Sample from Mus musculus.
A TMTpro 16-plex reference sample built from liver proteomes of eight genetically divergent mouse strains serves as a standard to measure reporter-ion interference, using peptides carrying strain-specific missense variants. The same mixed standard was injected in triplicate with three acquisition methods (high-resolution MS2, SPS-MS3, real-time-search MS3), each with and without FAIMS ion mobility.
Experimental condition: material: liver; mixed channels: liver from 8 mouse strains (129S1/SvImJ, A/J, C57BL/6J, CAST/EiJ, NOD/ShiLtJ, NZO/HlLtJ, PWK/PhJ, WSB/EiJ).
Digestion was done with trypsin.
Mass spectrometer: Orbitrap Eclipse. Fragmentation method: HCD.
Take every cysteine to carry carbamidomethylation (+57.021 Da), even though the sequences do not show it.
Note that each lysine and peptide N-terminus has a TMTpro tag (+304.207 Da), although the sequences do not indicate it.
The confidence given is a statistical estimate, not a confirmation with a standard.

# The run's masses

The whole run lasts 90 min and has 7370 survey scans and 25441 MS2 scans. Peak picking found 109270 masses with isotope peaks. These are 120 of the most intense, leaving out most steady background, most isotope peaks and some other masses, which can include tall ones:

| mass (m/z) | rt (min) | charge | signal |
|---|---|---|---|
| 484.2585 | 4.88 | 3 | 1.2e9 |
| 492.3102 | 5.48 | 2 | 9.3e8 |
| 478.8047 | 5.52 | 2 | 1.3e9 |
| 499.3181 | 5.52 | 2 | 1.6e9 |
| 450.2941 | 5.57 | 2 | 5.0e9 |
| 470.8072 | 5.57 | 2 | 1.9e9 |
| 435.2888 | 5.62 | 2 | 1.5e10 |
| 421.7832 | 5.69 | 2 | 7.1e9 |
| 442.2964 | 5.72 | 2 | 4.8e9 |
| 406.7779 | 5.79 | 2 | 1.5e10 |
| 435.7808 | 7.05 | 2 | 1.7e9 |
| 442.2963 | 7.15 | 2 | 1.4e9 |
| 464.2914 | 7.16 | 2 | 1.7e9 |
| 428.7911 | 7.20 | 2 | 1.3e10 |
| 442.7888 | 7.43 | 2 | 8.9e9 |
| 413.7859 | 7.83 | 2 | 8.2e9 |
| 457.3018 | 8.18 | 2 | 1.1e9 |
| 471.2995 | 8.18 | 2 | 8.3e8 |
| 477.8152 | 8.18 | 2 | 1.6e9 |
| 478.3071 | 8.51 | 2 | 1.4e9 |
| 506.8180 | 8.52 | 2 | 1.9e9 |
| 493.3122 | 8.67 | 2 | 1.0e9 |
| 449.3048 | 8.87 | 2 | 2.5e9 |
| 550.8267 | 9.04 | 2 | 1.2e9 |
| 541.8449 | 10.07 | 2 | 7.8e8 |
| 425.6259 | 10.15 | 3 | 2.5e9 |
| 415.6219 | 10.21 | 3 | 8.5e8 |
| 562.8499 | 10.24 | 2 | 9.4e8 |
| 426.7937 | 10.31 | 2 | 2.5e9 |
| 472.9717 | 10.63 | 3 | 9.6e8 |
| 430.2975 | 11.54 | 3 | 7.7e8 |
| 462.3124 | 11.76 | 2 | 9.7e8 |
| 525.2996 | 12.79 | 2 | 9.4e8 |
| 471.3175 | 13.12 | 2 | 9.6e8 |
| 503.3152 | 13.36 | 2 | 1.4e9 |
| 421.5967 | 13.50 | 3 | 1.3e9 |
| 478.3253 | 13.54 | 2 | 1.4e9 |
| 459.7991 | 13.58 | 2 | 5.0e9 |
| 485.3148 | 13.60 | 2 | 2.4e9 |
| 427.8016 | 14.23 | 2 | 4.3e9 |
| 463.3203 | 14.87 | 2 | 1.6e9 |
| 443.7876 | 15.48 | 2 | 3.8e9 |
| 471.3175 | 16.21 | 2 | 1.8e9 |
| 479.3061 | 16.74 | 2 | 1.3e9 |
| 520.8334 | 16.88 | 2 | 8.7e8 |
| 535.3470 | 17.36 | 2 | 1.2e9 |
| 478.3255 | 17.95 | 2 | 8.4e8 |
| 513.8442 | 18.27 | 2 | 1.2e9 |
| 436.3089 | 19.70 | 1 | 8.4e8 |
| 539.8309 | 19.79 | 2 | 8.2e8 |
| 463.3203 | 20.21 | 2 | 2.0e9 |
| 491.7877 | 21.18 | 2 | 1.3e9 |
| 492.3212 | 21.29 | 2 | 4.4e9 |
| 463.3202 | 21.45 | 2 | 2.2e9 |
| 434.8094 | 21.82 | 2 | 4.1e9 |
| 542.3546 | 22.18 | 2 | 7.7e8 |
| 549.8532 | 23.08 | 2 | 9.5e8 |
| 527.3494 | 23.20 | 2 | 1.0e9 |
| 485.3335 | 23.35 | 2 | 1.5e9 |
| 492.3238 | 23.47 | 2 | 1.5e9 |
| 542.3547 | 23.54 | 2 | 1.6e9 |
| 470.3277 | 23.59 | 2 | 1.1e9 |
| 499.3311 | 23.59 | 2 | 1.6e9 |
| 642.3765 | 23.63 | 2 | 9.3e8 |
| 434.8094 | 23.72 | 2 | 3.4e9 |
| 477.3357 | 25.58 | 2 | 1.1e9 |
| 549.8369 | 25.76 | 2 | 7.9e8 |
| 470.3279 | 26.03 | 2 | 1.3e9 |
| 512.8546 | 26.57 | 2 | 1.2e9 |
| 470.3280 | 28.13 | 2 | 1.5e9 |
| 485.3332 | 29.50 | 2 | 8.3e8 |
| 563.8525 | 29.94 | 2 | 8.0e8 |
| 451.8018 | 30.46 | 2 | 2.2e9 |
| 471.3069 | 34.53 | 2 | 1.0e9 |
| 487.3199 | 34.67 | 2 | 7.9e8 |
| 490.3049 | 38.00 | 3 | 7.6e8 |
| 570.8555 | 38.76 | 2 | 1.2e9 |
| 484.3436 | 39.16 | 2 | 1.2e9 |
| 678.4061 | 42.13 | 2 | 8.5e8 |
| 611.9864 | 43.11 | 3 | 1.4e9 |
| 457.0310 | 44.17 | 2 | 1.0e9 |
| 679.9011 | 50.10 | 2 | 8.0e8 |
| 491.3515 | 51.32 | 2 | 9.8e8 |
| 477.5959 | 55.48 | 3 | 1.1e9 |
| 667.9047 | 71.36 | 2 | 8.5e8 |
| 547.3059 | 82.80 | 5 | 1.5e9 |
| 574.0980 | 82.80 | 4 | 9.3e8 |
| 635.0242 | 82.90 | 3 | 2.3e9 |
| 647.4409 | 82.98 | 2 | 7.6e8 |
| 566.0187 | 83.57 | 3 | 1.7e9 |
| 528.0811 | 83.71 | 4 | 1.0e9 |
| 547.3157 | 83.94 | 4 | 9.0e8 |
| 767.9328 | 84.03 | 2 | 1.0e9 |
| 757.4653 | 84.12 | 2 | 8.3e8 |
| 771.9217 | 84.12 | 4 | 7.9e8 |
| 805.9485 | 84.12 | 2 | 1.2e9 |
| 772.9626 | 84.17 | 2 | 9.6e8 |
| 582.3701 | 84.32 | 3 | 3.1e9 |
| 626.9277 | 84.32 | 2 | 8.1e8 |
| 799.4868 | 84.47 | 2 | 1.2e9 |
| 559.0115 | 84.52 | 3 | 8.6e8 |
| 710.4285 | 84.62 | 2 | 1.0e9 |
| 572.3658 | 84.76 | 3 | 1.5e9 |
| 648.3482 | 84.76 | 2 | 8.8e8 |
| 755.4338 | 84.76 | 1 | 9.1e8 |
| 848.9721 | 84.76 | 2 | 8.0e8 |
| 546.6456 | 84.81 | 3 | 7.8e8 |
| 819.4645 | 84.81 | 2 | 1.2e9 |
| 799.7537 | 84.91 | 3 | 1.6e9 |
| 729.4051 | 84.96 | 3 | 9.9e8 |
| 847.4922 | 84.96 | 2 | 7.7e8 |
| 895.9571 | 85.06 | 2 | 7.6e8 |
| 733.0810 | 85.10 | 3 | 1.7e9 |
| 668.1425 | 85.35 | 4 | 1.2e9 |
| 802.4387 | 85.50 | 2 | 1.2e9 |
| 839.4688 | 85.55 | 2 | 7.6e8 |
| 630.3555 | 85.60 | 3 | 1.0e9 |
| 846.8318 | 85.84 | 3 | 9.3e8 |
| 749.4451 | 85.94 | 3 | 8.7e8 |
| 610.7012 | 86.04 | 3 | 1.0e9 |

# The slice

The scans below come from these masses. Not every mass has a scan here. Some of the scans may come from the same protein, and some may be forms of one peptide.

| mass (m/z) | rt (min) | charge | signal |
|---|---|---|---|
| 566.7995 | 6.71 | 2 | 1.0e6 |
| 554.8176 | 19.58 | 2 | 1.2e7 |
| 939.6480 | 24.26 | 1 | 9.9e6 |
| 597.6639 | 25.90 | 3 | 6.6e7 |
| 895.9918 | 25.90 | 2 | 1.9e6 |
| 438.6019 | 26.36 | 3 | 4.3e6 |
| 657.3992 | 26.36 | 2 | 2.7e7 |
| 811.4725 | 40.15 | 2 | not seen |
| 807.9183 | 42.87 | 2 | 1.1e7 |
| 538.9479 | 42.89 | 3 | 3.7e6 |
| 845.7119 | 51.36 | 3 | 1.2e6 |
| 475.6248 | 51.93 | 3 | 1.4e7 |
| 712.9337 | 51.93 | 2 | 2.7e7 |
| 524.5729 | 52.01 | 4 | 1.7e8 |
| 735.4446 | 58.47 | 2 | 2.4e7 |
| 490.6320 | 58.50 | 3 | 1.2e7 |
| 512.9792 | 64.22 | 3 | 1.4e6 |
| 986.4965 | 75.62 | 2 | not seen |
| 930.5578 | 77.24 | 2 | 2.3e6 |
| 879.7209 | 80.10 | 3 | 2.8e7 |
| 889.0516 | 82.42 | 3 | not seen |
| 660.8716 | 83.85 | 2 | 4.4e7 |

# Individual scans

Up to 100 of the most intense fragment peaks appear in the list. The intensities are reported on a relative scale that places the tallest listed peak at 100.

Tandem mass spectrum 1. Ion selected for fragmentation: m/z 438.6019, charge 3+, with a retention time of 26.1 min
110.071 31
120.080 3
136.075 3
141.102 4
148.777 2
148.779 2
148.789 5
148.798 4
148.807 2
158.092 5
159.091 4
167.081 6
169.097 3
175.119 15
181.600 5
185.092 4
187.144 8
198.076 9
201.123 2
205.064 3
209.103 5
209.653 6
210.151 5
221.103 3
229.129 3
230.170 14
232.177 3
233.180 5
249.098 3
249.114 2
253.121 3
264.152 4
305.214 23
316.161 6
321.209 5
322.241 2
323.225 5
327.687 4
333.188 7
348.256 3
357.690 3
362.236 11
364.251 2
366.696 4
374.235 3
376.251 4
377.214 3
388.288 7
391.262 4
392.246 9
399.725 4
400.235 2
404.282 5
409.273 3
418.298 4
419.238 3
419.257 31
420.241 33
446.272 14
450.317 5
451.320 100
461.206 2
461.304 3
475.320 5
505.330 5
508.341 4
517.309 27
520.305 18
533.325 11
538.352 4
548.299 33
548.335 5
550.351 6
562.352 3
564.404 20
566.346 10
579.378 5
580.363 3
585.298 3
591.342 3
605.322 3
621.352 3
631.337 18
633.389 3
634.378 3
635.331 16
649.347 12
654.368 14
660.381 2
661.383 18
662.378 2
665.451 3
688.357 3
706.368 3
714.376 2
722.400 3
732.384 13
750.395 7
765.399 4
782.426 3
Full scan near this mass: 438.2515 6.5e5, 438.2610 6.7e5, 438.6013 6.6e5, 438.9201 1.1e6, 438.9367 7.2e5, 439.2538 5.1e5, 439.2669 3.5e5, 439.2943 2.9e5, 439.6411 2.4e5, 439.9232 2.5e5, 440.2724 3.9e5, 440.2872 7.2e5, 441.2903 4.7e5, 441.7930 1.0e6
Peak assignments: {"y1+ +K": 451.32, "y2+ +L": 564.40, "y3+ +T": 665.45, "b1+ +G": 362.24, "b2+ +G": 419.26, "b3+ +E": 548.30, "b4+ +T": 649.35, "b5+ +T": 750.40, "b4-H2O+": 631.34, "b5-H2O+": 732.38, "a2+": 391.26, "a3+": 520.31, "a4+": 621.35, "a5+": 722.40, "cleaved tag": 305.21}
Leading candidate: GGETTLK
Certainty: 0.99
From: Protein NDRG2 (Ndrg2, Q9QYG0)

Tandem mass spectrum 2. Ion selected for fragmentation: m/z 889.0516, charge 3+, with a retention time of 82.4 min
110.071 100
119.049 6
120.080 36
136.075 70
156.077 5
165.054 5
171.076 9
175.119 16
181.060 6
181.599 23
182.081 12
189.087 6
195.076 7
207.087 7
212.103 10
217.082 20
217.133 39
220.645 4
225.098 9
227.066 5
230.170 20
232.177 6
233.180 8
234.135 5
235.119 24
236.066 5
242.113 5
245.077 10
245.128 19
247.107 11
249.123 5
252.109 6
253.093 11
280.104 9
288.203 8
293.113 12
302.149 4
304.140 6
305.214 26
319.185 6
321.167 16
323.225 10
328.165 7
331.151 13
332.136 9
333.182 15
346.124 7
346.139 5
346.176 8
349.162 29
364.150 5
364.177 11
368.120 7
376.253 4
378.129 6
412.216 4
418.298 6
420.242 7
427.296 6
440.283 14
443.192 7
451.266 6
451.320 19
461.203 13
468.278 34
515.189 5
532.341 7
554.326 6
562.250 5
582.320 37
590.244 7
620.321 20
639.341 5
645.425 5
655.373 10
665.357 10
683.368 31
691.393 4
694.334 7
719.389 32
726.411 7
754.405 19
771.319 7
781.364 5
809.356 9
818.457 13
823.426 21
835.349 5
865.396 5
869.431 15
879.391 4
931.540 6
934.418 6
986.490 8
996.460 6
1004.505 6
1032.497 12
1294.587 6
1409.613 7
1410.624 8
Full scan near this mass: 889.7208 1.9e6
Peak assignments: {"y1+ +Y": 182.08, "y6+": 771.32, "b1+ +Y": 468.28, "b2+ +N": 582.32, "b3+ +T": 683.37, "b4+ +A": 754.41, "b5+ +S[Formyl]": 869.43, "b6+ +Y": 1032.50, "b8+ +FD": 1294.59, "b9+ +D": 1409.61, "b12++ +HPN": 879.39, "y2-H2O+": 293.11, "b3-H2O+": 665.36, "a1+": 440.28, "a2+": 554.33, "a3+": 655.37, "a4+": 726.41, "a6+": 1004.51, "int PFT-H2O": 328.17, "int TDE": 346.12, "int FTD-H2O": 346.14, "int PFT": 346.18, "int HPN": 349.16, "int FTD": 364.15, "int DDH": 368.12, "int FDD": 378.13, "int PFTD": 461.20, "int FDDH": 515.19, "int PFTDE": 590.24, "int PNHPFT": 694.33, "imm(H)": 110.07, "imm(F)": 120.08, "imm(Y)": 136.08, "cleaved tag": 305.21, "b9+ iso1": 1410.62}
Leading candidate: YNTAS[Formyl]YFDDHPNHPFTDEY
Certainty: 0.80
From: 3-alpha-hydroxysteroid dehydrogenase type 1 (Akr1c14, Q91WT7), if the peptide is right

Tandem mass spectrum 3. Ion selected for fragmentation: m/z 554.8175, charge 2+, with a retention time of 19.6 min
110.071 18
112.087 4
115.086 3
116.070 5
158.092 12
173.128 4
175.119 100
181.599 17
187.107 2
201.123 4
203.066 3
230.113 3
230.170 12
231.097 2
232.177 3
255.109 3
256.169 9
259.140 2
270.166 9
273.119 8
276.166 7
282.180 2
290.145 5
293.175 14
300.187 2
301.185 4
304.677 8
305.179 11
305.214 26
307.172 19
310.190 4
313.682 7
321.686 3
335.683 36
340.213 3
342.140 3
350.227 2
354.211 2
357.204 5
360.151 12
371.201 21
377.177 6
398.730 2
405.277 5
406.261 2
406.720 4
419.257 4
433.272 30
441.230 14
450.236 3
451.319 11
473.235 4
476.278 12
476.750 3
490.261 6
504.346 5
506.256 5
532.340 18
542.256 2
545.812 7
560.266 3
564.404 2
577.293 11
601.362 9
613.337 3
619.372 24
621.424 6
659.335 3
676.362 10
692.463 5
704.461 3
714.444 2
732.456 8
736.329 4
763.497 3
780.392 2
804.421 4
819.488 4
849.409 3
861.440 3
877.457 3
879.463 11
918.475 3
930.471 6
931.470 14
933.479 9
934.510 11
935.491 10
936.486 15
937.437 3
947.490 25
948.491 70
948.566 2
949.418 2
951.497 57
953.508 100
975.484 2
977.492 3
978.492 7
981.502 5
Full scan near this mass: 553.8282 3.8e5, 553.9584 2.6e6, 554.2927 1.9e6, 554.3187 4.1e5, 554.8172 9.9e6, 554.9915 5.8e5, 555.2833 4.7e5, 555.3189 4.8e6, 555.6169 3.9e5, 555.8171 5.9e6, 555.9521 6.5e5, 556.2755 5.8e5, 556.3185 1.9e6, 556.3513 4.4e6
Peak assignments: {"y1+ +R": 175.12, "y2+ +D": 290.15, "y3+ +S": 377.18, "y4+ +L": 490.26, "y5+ +S": 577.29, "y6+ +V": 676.36, "b1+ +Q": 433.27, "b2+ +V": 532.34, "b3+ +S": 619.37, "b4+ +L": 732.46, "b5+ +S": 819.49, "b6+ +D": 934.51, "y1-NH3+": 158.09, "y2-NH3+": 273.12, "y3-NH3+": 360.15, "y4-NH3+": 473.24, "y5-NH3+": 560.27, "y6-NH3+": 659.34, "b3-H2O+": 601.36, "b4-H2O+": 714.44, "a1+": 405.28, "a2+": 504.35, "a4+": 704.46, "p-H2O++": 545.81, "int VSL-H2O": 282.18, "int VSL": 300.19, "imm(R-NH3)": 112.09, "cleaved tag": 305.21}
Leading candidate: QVSLSDR
Certainty: 0.99
From: Cytochrome P450 2J5 (Cyp2j5, O54749)

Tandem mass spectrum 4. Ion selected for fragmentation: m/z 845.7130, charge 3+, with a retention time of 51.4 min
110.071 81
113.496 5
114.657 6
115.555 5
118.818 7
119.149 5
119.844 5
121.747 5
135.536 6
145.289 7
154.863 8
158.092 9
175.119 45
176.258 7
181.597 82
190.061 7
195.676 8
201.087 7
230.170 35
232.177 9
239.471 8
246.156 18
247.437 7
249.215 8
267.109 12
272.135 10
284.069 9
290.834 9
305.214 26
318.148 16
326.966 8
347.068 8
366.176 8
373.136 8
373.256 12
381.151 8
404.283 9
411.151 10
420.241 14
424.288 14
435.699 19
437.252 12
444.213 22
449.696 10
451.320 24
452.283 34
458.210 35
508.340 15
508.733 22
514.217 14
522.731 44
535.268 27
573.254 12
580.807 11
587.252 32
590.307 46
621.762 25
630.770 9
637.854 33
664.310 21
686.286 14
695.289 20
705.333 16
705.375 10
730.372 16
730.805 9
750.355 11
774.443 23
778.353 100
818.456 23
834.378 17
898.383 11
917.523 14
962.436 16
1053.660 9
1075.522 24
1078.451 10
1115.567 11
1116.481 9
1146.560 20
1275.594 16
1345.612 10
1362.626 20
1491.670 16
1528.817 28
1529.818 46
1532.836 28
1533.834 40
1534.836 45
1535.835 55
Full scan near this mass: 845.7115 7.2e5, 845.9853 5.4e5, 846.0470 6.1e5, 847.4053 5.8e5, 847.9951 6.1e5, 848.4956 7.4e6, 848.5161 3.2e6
Peak assignments: {"y1+ +R": 175.12, "y5+": 590.31, "y6+ +D": 705.33, "y7+ +E": 834.38, "y8+ +Q": 962.44, "y9+ +L": 1075.52, "y10+ +A": 1146.56, "y11+ +E": 1275.59, "y12+ +S": 1362.63, "y13+ +E": 1491.67, "b1+ +D": 420.24, "b2+ +D": 535.27, "b3+ +E": 664.31, "b4+ +N": 778.35, "b5++ +H": 458.21, "b6++ +E": 522.73, "b7++ +E": 587.25, "b8++ +S": 630.77, "b9++ +E": 695.29, "b10++ +A": 730.81, "y1-NH3+": 158.09, "y2-NH3+": 272.14, "y12-NH3+": 1345.61, "b5-NH3+": 898.38, "b5-NH3++": 449.70, "b6-NH3++": 514.22, "b8-H2O++": 621.76, "b9-H2O++": 686.29, "a4+": 750.36, "int EA": 201.09, "int HE": 267.11, "int QED": 373.14, "int ENH": 381.15, "imm(H)": 110.07, "cleaved tag": 305.21}
Leading candidate: DDENHEESEALQEDMLGNR
Certainty: 0.99
From: Cell division cycle and apoptosis regulator protein 1 (Ccar1, Q8CH18)

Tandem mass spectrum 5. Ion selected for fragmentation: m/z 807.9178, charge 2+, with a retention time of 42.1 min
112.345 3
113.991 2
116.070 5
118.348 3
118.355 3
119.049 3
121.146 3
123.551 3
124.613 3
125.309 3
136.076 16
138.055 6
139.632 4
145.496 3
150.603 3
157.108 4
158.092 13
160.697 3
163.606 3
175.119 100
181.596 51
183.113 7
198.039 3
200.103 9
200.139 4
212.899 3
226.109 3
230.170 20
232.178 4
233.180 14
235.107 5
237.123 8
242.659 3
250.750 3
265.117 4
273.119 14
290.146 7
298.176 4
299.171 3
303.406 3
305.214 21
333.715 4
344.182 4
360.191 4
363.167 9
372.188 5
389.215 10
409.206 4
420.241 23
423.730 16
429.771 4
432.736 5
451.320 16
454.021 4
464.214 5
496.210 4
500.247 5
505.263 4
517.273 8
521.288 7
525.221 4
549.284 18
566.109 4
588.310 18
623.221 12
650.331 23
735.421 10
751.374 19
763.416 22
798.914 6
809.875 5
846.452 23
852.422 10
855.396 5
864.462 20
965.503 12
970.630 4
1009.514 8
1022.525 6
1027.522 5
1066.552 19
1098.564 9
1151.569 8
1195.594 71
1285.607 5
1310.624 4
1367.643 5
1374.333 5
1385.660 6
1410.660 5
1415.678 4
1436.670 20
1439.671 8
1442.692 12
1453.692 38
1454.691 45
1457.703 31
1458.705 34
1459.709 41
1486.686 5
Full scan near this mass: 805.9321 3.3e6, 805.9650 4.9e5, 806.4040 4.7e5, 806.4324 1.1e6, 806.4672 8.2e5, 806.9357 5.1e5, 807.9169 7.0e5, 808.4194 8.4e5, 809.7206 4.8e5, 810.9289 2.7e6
Peak assignments: {"y1+ +R": 175.12, "y2+ +D": 290.15, "y3+ +V": 389.22, "y4+ +Q": 517.27, "y5+ +A": 588.31, "y6+ +Y": 751.37, "y7+ +T": 852.42, "y8+ +L": 965.50, "y9+ +T": 1066.55, "y10+ +E": 1195.59, "b1+ +D": 420.24, "b2+ +E": 549.28, "b3+ +T": 650.33, "b4+ +L": 763.42, "b5+ +T": 864.46, "b6+ +Y": 1027.52, "b7+ +A": 1098.56, "y1-H2O+": 157.11, "y1-NH3+": 158.09, "y2-NH3+": 273.12, "y3-NH3+": 372.19, "y4-NH3+": 500.25, "b5-H2O+": 846.45, "b6-H2O+": 1009.51, "a2+": 521.29, "a4+": 735.42, "p-H2O++": 798.91, "int AQ": 200.10, "int YA": 235.11, "int TY-CO": 237.12, "int TY": 265.12, "int AQV": 299.17, "int ETL": 344.18, "int YAQ": 363.17, "int TYAQ": 464.21, "imm(Y)": 136.08, "cleaved tag": 305.21}
Leading candidate: DETLTYAQVDR
Certainty: 0.99
From: Long-chain fatty acid transport protein 2 (Slc27a2, O35488)

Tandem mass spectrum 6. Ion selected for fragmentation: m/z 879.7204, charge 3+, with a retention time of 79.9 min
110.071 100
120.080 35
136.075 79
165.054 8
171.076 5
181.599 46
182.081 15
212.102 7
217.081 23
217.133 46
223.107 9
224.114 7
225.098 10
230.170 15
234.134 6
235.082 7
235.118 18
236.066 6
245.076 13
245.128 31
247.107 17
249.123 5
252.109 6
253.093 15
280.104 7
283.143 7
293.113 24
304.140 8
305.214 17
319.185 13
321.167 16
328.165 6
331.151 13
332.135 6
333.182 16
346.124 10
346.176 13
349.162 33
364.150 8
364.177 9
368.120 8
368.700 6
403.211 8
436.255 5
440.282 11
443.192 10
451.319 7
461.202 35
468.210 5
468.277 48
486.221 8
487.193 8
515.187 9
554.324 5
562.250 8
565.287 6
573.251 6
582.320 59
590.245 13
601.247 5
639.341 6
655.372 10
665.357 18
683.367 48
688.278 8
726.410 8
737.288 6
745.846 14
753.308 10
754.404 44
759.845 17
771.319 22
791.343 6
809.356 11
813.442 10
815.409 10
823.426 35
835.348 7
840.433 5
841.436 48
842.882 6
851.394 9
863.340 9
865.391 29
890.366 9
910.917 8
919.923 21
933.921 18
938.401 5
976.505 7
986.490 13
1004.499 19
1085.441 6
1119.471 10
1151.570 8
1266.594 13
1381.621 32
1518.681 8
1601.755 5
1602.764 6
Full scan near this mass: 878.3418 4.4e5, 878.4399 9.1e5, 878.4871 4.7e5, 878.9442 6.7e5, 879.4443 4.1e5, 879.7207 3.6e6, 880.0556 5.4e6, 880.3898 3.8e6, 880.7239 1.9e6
Peak assignments: {"y1+ +Y": 182.08, "y6+": 771.32, "y9+ +PNH": 1119.47, "y18++": 1085.44, "b1+ +Y": 468.28, "b2+ +N": 582.32, "b3+ +T": 683.37, "b4+ +A": 754.40, "b5+ +S": 841.44, "b6+ +Y": 1004.50, "b7+ +F": 1151.57, "b8+ +D": 1266.59, "b9+ +D": 1381.62, "b10+ +H": 1518.68, "b10++": 759.85, "b12++ +PN": 865.39, "b13++ +H": 933.92, "y2-H2O+": 293.11, "y6-H2O+": 753.31, "y7-H2O+": 890.37, "b3-H2O+": 665.36, "b5-H2O+": 823.43, "b6-H2O+": 986.49, "a1+": 440.28, "a2+": 554.32, "a3+": 655.37, "a4+": 726.41, "a5+": 813.44, "a6+": 976.51, "int PN": 212.10, "int TD": 217.08, "int PF-CO": 217.13, "int NH-CO": 224.11, "int DH-CO": 225.10, "int HP": 235.12, "int DE": 245.08, "int PF": 245.13, "int FT": 249.12, "int NH": 252.11, "int DH": 253.09, "int PFT-H2O": 328.17, "int TDE": 346.12, "int PFT": 346.18, "int HPN": 349.16, "int FTD": 364.15, "int DDH": 368.12, "int PFTD": 461.20, "int HPNH": 486.22, "int FDDH": 515.19, "int PFTDE": 590.25, "imm(H)": 110.07, "imm(F)": 120.08, "imm(Y)": 136.08, "cleaved tag": 305.21}
Leading candidate: YNTASYFDDHPNHPFTDEY
Certainty: 0.99
From: 3-alpha-hydroxysteroid dehydrogenase type 1 (Akr1c14, Q91WT7)

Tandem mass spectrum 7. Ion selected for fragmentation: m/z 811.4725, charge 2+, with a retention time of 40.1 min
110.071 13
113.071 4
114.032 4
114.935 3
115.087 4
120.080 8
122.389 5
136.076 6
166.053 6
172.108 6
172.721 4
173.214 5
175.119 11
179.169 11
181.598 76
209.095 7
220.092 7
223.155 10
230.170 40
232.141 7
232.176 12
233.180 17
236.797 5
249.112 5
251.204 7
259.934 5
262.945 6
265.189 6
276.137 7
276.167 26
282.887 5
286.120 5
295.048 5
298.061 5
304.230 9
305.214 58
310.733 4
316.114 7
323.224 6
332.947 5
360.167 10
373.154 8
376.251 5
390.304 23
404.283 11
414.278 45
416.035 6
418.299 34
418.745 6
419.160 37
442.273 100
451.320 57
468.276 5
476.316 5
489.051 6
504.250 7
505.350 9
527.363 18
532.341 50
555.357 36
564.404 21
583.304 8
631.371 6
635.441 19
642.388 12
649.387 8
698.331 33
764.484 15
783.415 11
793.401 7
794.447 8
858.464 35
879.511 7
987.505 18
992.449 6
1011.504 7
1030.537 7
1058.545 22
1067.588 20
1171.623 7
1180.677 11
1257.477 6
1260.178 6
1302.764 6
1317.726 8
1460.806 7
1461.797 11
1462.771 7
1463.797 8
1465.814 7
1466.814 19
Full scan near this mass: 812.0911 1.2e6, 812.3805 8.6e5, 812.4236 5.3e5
Peak assignments: {"y1+ +K": 451.32, "y2+ +L": 564.40, "y3+ +A": 635.44, "y4+ +E": 764.48, "y5+ +D": 879.51, "y7+ +ST": 1067.59, "y8+ +I": 1180.68, "b1+ +H": 442.27, "b2+ +I": 555.36, "b3+ +S": 642.39, "b5+ +TD": 858.46, "b6+ +E": 987.51, "b7+ +A": 1058.55, "b8+ +L": 1171.62, "a1+": 414.28, "a2+": 527.36, "a7+": 1030.54, "int DEA": 316.11, "imm(H)": 110.07, "cleaved tag": 305.21}
Leading candidate: HISTDEALK
Certainty: 0.99
From: Peroxisomal bifunctional enzyme (Ehhadh, Q9DBM2)

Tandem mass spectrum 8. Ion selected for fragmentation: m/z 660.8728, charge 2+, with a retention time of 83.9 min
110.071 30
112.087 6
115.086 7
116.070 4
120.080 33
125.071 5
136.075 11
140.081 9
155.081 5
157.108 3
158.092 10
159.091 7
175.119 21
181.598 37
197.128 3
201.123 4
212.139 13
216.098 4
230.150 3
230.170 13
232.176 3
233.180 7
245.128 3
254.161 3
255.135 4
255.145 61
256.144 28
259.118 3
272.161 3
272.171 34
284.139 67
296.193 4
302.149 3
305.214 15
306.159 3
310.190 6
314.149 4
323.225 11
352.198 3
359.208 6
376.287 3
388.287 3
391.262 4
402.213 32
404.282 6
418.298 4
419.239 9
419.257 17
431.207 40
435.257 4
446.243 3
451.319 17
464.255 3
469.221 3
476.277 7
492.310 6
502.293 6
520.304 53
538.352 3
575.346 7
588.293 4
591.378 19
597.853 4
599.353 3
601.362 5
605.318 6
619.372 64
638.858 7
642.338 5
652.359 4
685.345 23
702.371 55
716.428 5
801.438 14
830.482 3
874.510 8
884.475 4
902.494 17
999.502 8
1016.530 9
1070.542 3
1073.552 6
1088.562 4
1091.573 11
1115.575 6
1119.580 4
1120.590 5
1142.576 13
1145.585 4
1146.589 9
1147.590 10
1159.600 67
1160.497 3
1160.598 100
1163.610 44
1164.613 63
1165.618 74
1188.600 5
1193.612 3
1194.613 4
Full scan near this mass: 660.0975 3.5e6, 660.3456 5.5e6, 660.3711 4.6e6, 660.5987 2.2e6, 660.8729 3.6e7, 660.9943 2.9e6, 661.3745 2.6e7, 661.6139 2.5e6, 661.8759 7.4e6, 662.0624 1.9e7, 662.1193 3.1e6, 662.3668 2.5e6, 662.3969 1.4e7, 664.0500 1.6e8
Peak assignments: {"y1+ +R": 175.12, "y2+ +P": 272.17, "y3+ +F": 419.24, "y4+ +W": 605.32, "y5+ +P": 702.37, "y6+ +V": 801.44, "b1+ +N": 419.26, "b2+ +T": 520.30, "b3+ +V": 619.37, "b4+ +P": 716.43, "y1-H2O+": 157.11, "y1-NH3+": 158.09, "y2-H2O+": 254.16, "y2-NH3+": 255.15, "y3-NH3+": 402.21, "y4-NH3+": 588.29, "y5-NH3+": 685.35, "b2-H2O+": 502.29, "b3-H2O+": 601.36, "a1+": 391.26, "a2+": 492.31, "a3+": 591.38, "p-NH3++": 652.36, "int PWF": 431.21, "imm(R-NH3)": 112.09, "imm(F)": 120.08, "imm(W)": 159.09, "cleaved tag": 305.21}
Leading candidate: NTVPWFPR
Certainty: 0.99
From: Phenylalanine-4-hydroxylase (Pah, P16331)

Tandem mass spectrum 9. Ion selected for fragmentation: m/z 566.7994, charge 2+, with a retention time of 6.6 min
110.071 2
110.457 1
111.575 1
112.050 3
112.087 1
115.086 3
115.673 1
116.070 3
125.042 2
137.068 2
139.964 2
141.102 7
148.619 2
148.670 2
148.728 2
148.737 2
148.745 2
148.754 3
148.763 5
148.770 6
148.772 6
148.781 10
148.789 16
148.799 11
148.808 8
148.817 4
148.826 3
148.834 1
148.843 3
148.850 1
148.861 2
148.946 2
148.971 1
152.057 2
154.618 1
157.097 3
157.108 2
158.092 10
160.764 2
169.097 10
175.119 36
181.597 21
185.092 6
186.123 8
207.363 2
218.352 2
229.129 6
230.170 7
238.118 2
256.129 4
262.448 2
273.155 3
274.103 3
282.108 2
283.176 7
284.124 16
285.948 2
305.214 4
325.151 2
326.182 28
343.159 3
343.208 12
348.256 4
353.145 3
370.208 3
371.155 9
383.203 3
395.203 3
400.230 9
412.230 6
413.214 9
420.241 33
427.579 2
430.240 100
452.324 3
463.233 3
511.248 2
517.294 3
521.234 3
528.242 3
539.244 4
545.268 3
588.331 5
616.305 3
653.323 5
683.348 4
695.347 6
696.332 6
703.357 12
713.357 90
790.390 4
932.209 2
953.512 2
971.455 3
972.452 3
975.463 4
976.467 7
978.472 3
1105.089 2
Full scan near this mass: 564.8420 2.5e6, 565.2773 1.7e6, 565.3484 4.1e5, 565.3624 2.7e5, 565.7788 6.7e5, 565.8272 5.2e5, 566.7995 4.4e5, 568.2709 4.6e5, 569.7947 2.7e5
Peak assignments: {"y1+ +R": 175.12, "y3+ +PA": 343.21, "y4+ +S": 430.24, "y5+ +D": 545.27, "y6+ +A": 616.31, "y7+ +P": 713.36, "b1+ +D": 420.24, "b2+ +P": 517.29, "b3+ +A": 588.33, "b4+ +D": 703.36, "b5+ +S": 790.39, "y1-H2O+": 157.11, "y1-NH3+": 158.09, "y2-NH3+": 229.13, "y3-NH3+": 326.18, "y4-H2O+": 412.23, "y4-NH3+": 413.21, "y5-NH3+": 528.24, "y7-H2O+": 695.35, "y7-NH3+": 696.33, "int PA-CO": 141.10, "int SP-CO": 157.10, "int PA": 169.10, "int SP": 185.09, "int SPA-H2O": 238.12, "int SPA": 256.13, "int ADS": 274.10, "int PAD": 284.12, "int PADS": 371.16, "int PADSPA": 539.24, "imm(R-NH3)": 112.09, "cleaved tag": 305.21}
Leading candidate: DPADSPAR
Certainty: 0.99
From: Lipase maturation factor 1 (Lmf1, Q3U3R4)

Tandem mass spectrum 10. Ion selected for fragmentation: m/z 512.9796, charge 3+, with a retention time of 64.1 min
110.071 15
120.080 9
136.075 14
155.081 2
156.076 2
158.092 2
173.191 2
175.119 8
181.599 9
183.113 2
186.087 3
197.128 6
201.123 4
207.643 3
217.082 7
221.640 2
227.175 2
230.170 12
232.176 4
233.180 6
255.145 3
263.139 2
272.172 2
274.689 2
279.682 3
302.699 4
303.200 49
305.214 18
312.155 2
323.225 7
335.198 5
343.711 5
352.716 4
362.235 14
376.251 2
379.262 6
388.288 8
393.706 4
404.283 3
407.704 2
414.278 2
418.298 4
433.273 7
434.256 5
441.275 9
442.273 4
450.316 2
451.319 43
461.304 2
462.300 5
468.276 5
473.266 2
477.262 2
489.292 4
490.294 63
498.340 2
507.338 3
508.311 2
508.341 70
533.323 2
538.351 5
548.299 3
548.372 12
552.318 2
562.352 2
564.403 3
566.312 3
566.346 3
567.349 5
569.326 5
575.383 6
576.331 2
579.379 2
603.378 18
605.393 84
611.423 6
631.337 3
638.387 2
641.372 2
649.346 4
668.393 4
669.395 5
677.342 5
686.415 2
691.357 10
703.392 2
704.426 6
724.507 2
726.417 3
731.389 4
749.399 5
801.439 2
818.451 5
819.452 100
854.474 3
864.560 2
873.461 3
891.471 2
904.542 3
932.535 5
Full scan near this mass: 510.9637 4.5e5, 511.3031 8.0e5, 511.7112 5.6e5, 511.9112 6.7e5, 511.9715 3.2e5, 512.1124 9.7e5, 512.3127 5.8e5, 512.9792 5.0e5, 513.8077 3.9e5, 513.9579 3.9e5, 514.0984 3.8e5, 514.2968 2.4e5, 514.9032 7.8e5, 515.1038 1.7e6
Peak assignments: {"y1+ +K": 451.32, "y2+ +G": 508.34, "y3+ +P": 605.39, "y3++": 303.20, "b1+ +G": 362.24, "b2+ +Q": 490.29, "b3+ +L": 603.38, "b4+ +T": 704.43, "b5+ +D": 819.45, "b6+ +I": 932.54, "b2-NH3+": 473.27, "b4-H2O+": 686.42, "b5-H2O+": 801.44, "a2+": 462.30, "a3+": 575.38, "a6+": 904.54, "int PG": 155.08, "int TD": 217.08, "cleaved tag": 305.21}
Leading candidate: GQLTDIPGK
Certainty: 0.99
From: Lysophospholipid acyltransferase 5 (Lpcat3, Q91V01)

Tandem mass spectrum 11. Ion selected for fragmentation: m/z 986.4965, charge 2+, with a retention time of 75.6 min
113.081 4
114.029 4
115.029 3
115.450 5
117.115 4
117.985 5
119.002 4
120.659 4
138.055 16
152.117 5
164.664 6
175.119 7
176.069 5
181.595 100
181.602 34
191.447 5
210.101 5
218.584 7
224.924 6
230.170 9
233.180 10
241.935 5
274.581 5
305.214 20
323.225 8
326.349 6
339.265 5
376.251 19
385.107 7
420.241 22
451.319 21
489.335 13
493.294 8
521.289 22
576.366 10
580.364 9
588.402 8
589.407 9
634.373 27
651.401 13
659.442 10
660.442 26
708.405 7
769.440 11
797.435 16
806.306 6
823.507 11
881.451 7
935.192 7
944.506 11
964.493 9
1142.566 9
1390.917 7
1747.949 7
Peak assignments: {"y1+ +K": 451.32, "y2+ +E": 580.36, "y3+ +A": 651.40, "y5+ +DD": 881.45, "b1+ +D": 420.24, "b2+ +T": 521.29, "b3+ +L": 634.37, "b4+ +Y": 797.44, "b5+ +F": 944.51, "y6-CH4SO+": 964.49, "b7-CH4SO+": 1142.57, "a2+": 493.29, "a4+": 769.44, "cleaved tag": 305.21}
Leading candidate: DTLYFM[Oxidation]DDAEK
Certainty: 0.99
From: Long-chain fatty acid transport protein 2 (Slc27a2, O35488)

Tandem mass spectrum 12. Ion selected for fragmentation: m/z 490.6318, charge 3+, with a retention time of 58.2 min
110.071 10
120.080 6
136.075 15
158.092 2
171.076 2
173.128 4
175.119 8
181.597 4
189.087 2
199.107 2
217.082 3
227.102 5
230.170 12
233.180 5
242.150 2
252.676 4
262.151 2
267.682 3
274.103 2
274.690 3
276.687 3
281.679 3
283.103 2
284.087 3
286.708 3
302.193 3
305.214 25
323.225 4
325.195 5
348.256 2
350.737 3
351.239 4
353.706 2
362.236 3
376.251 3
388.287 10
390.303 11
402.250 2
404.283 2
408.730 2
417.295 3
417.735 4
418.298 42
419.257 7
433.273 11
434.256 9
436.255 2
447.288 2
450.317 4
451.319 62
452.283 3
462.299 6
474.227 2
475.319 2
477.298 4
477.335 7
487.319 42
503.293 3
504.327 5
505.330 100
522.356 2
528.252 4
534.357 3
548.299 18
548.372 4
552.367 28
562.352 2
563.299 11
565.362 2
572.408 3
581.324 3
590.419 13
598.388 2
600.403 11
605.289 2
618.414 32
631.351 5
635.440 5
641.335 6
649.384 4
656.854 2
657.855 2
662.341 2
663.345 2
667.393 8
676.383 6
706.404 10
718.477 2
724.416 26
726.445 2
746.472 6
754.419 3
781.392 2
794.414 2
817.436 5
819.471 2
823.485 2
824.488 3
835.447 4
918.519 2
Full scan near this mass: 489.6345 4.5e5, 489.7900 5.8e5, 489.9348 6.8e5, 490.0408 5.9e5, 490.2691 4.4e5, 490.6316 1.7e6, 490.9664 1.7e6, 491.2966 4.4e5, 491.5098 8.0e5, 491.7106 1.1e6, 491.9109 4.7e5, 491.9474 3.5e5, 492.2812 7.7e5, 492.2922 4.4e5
Peak assignments: {"y1+ +K": 451.32, "y2+ +T": 552.37, "y2++": 276.69, "y3+ +D": 667.39, "y4+ +G": 724.42, "b1+ +L": 418.30, "b2+ +S": 505.33, "b3+ +L": 618.41, "b4+ +Q": 746.47, "b6+ +GD": 918.52, "y2-H2O+": 534.36, "y2-H2O++": 267.68, "y3-H2O+": 649.38, "y3-H2O++": 325.20, "y4-H2O+": 706.40, "y4-H2O++": 353.71, "y5-NH3+": 835.45, "y5-H2O++": 417.74, "b2-H2O+": 487.32, "b3-H2O+": 600.40, "a1+": 390.30, "a2+": 477.34, "a3+": 590.42, "a4+": 718.48, "int DT-CO": 189.09, "int DT": 217.08, "int LQ": 242.15, "int GDT": 274.10, "cleaved tag": 305.21}
Leading candidate: LSLQGDTK
Certainty: 0.99
From: Carboxylesterase 1F (Ces1f, Q91WU0)

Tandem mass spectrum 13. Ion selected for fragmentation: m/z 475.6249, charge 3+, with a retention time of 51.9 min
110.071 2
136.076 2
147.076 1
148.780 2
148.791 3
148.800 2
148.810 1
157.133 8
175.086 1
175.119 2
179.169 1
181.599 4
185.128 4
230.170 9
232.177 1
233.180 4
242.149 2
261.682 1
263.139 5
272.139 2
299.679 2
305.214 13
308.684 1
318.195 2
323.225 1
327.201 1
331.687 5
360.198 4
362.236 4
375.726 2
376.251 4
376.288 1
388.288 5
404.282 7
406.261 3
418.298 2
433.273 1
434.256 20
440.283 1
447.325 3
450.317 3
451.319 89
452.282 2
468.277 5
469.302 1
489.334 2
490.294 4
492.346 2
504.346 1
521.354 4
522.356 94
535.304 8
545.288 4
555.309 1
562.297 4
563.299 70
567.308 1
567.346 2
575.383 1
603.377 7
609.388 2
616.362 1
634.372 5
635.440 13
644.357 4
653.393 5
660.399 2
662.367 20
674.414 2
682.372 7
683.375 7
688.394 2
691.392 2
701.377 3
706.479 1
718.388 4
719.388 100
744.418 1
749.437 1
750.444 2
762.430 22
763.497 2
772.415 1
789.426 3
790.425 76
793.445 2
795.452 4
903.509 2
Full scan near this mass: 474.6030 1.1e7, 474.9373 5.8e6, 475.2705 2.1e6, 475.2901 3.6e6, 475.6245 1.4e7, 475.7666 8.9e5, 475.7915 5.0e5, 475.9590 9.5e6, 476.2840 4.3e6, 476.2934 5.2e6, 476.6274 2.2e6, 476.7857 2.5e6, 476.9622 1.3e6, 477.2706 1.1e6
Peak assignments: {"y1+ +K": 451.32, "y2+ +A": 522.36, "y2++": 261.68, "y3+ +L": 635.44, "y4+ +A": 706.48, "y5+ +G": 763.50, "b1+ +E": 434.26, "b2+ +E": 563.30, "b3+ +V": 662.37, "b4+ +G": 719.39, "b5+ +A": 790.43, "b6+ +L": 903.51, "y2-H2O+": 504.35, "b2-H2O+": 545.29, "b3-H2O+": 644.36, "b4-H2O+": 701.38, "b5-H2O+": 772.42, "a1+": 406.26, "a2+": 535.30, "a3+": 634.37, "a4+": 691.39, "a5+": 762.43, "int AL-CO": 157.13, "int AL": 185.13, "int GAL": 242.15, "cleaved tag": 305.21}
Leading candidate: EEVGALAK
Certainty: 0.99
From: Phenylalanine-4-hydroxylase (Pah, P16331)

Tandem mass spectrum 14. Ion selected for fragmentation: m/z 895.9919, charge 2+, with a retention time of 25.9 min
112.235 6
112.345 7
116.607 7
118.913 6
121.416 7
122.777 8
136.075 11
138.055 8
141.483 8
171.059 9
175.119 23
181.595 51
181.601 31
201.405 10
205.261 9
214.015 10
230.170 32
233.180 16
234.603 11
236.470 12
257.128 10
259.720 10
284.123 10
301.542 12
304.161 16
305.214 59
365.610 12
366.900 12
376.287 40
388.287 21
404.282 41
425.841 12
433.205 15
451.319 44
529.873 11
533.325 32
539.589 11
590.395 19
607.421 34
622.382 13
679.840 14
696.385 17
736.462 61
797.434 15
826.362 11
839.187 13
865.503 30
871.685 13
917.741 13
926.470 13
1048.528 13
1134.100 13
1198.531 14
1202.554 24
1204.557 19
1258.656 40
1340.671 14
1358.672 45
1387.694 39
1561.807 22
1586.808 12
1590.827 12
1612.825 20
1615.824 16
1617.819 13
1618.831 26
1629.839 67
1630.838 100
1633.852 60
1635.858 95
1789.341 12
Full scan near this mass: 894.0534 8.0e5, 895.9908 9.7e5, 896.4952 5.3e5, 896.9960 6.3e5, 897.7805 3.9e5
Peak assignments: {"y1+ +K": 451.32, "y2+ +R": 607.42, "y3+ +E": 736.46, "y4+ +E": 865.50, "y7+ +YTE": 1258.66, "y8+ +E": 1387.69, "b1+ +V": 404.28, "b2+ +E": 533.33, "b3+ +Y": 696.39, "b4+ +T": 797.43, "b5+ +E": 926.47, "b8+ +EER": 1340.67, "y2-NH3+": 590.40, "a1+": 376.29, "imm(Y)": 136.08, "cleaved tag": 305.21}
Leading candidate: VEYTEEERK
Certainty: 0.99
From: Phenylalanine-4-hydroxylase (Pah, P16331)

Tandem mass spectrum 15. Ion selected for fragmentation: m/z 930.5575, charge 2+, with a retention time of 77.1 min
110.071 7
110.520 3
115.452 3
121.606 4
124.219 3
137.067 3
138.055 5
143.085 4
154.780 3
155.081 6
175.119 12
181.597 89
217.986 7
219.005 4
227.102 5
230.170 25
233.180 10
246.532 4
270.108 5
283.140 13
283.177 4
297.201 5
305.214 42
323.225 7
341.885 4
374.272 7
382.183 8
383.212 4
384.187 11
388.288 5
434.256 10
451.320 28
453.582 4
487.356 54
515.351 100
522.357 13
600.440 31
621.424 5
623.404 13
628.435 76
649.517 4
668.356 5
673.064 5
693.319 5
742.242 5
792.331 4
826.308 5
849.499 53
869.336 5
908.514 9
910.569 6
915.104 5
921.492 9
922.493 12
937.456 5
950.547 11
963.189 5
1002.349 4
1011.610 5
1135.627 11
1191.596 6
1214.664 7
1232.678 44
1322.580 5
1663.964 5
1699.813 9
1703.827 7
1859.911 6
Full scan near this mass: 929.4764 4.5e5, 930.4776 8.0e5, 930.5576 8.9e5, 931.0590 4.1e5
Peak assignments: {"y1+ +K": 451.32, "y2+ +A": 522.36, "y3+ +T": 623.40, "y5+ +PE": 849.50, "y6+ +T": 950.55, "y8+ +GQ": 1135.63, "y9+ +P": 1232.68, "b2+ +PL": 515.35, "b3+ +L": 628.44, "b6+ +PGQ": 910.57, "b7+ +T": 1011.61, "y9-H2O+": 1214.66, "a1+": 374.27, "a2+": 487.36, "a3+": 600.44, "int PG": 155.08, "int PE": 227.10, "int PGQ": 283.14, "int PGQT": 384.19, "cleaved tag": 305.21}
Leading candidate: PLLPGQTPETAK
Certainty: 0.99
From: Protein NDRG2 (Ndrg2, Q9QYG0)

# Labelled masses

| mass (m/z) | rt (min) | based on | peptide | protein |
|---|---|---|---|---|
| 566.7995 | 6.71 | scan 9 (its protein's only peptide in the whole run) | DPADSPAR | Lmf1 (rests on one peptide) |
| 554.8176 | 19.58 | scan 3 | QVSLSDR | Cyp2j5 |
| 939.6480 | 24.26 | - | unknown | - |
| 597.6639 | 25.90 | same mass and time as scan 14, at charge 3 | VEYTEEERK | Pah |
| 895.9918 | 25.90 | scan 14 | VEYTEEERK | Pah |
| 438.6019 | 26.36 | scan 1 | GGETTLK | Ndrg2 |
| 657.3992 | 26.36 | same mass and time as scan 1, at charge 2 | GGETTLK | Ndrg2 |
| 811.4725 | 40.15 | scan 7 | HISTDEALK | Ehhadh |
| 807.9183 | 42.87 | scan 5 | DETLTYAQVDR | Slc27a2 |
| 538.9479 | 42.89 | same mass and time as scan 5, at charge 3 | DETLTYAQVDR | Slc27a2 |
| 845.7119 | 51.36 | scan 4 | DDENHEESEALQEDMLGNR | Ccar1 |
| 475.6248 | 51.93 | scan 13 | EEVGALAK | Pah |
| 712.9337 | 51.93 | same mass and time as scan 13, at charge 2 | EEVGALAK | Pah |
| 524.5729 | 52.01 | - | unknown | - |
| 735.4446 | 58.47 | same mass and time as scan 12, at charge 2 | LSLQGDTK | Ces1f |
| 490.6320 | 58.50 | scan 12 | LSLQGDTK | Ces1f |
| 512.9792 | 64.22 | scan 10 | GQLTDIPGK | Lpcat3 |
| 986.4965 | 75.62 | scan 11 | DTLYFM[Oxidation]DDAEK | Slc27a2 |
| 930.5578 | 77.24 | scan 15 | PLLPGQTPETAK | Ndrg2 |
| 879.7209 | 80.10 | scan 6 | YNTASYFDDHPNHPFTDEY | Akr1c14 |
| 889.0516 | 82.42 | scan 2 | YNTAS[Formyl]YFDDHPNHPFTDEY (uncertain) | Akr1c14, if the peptide is right |
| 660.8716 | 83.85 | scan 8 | NTVPWFPR | Pah |

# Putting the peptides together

- Scans 1 and 15: 2 peptides of Protein NDRG2 (Ndrg2, Q9QYG0). These scans cover residues 14-25 and 248-254 of its 371 residues.
- Scans 5 and 11: 2 peptides of Long-chain fatty acid transport protein 2 (Slc27a2, O35488). These scans cover residues 76-86 and 590-600 of its 620 residues.
- Scans 8, 13 and 14: 3 peptides of Phenylalanine-4-hydroxylase (Pah, P16331). These scans cover residues 43-50, 116-123 and 177-185 of its 453 residues.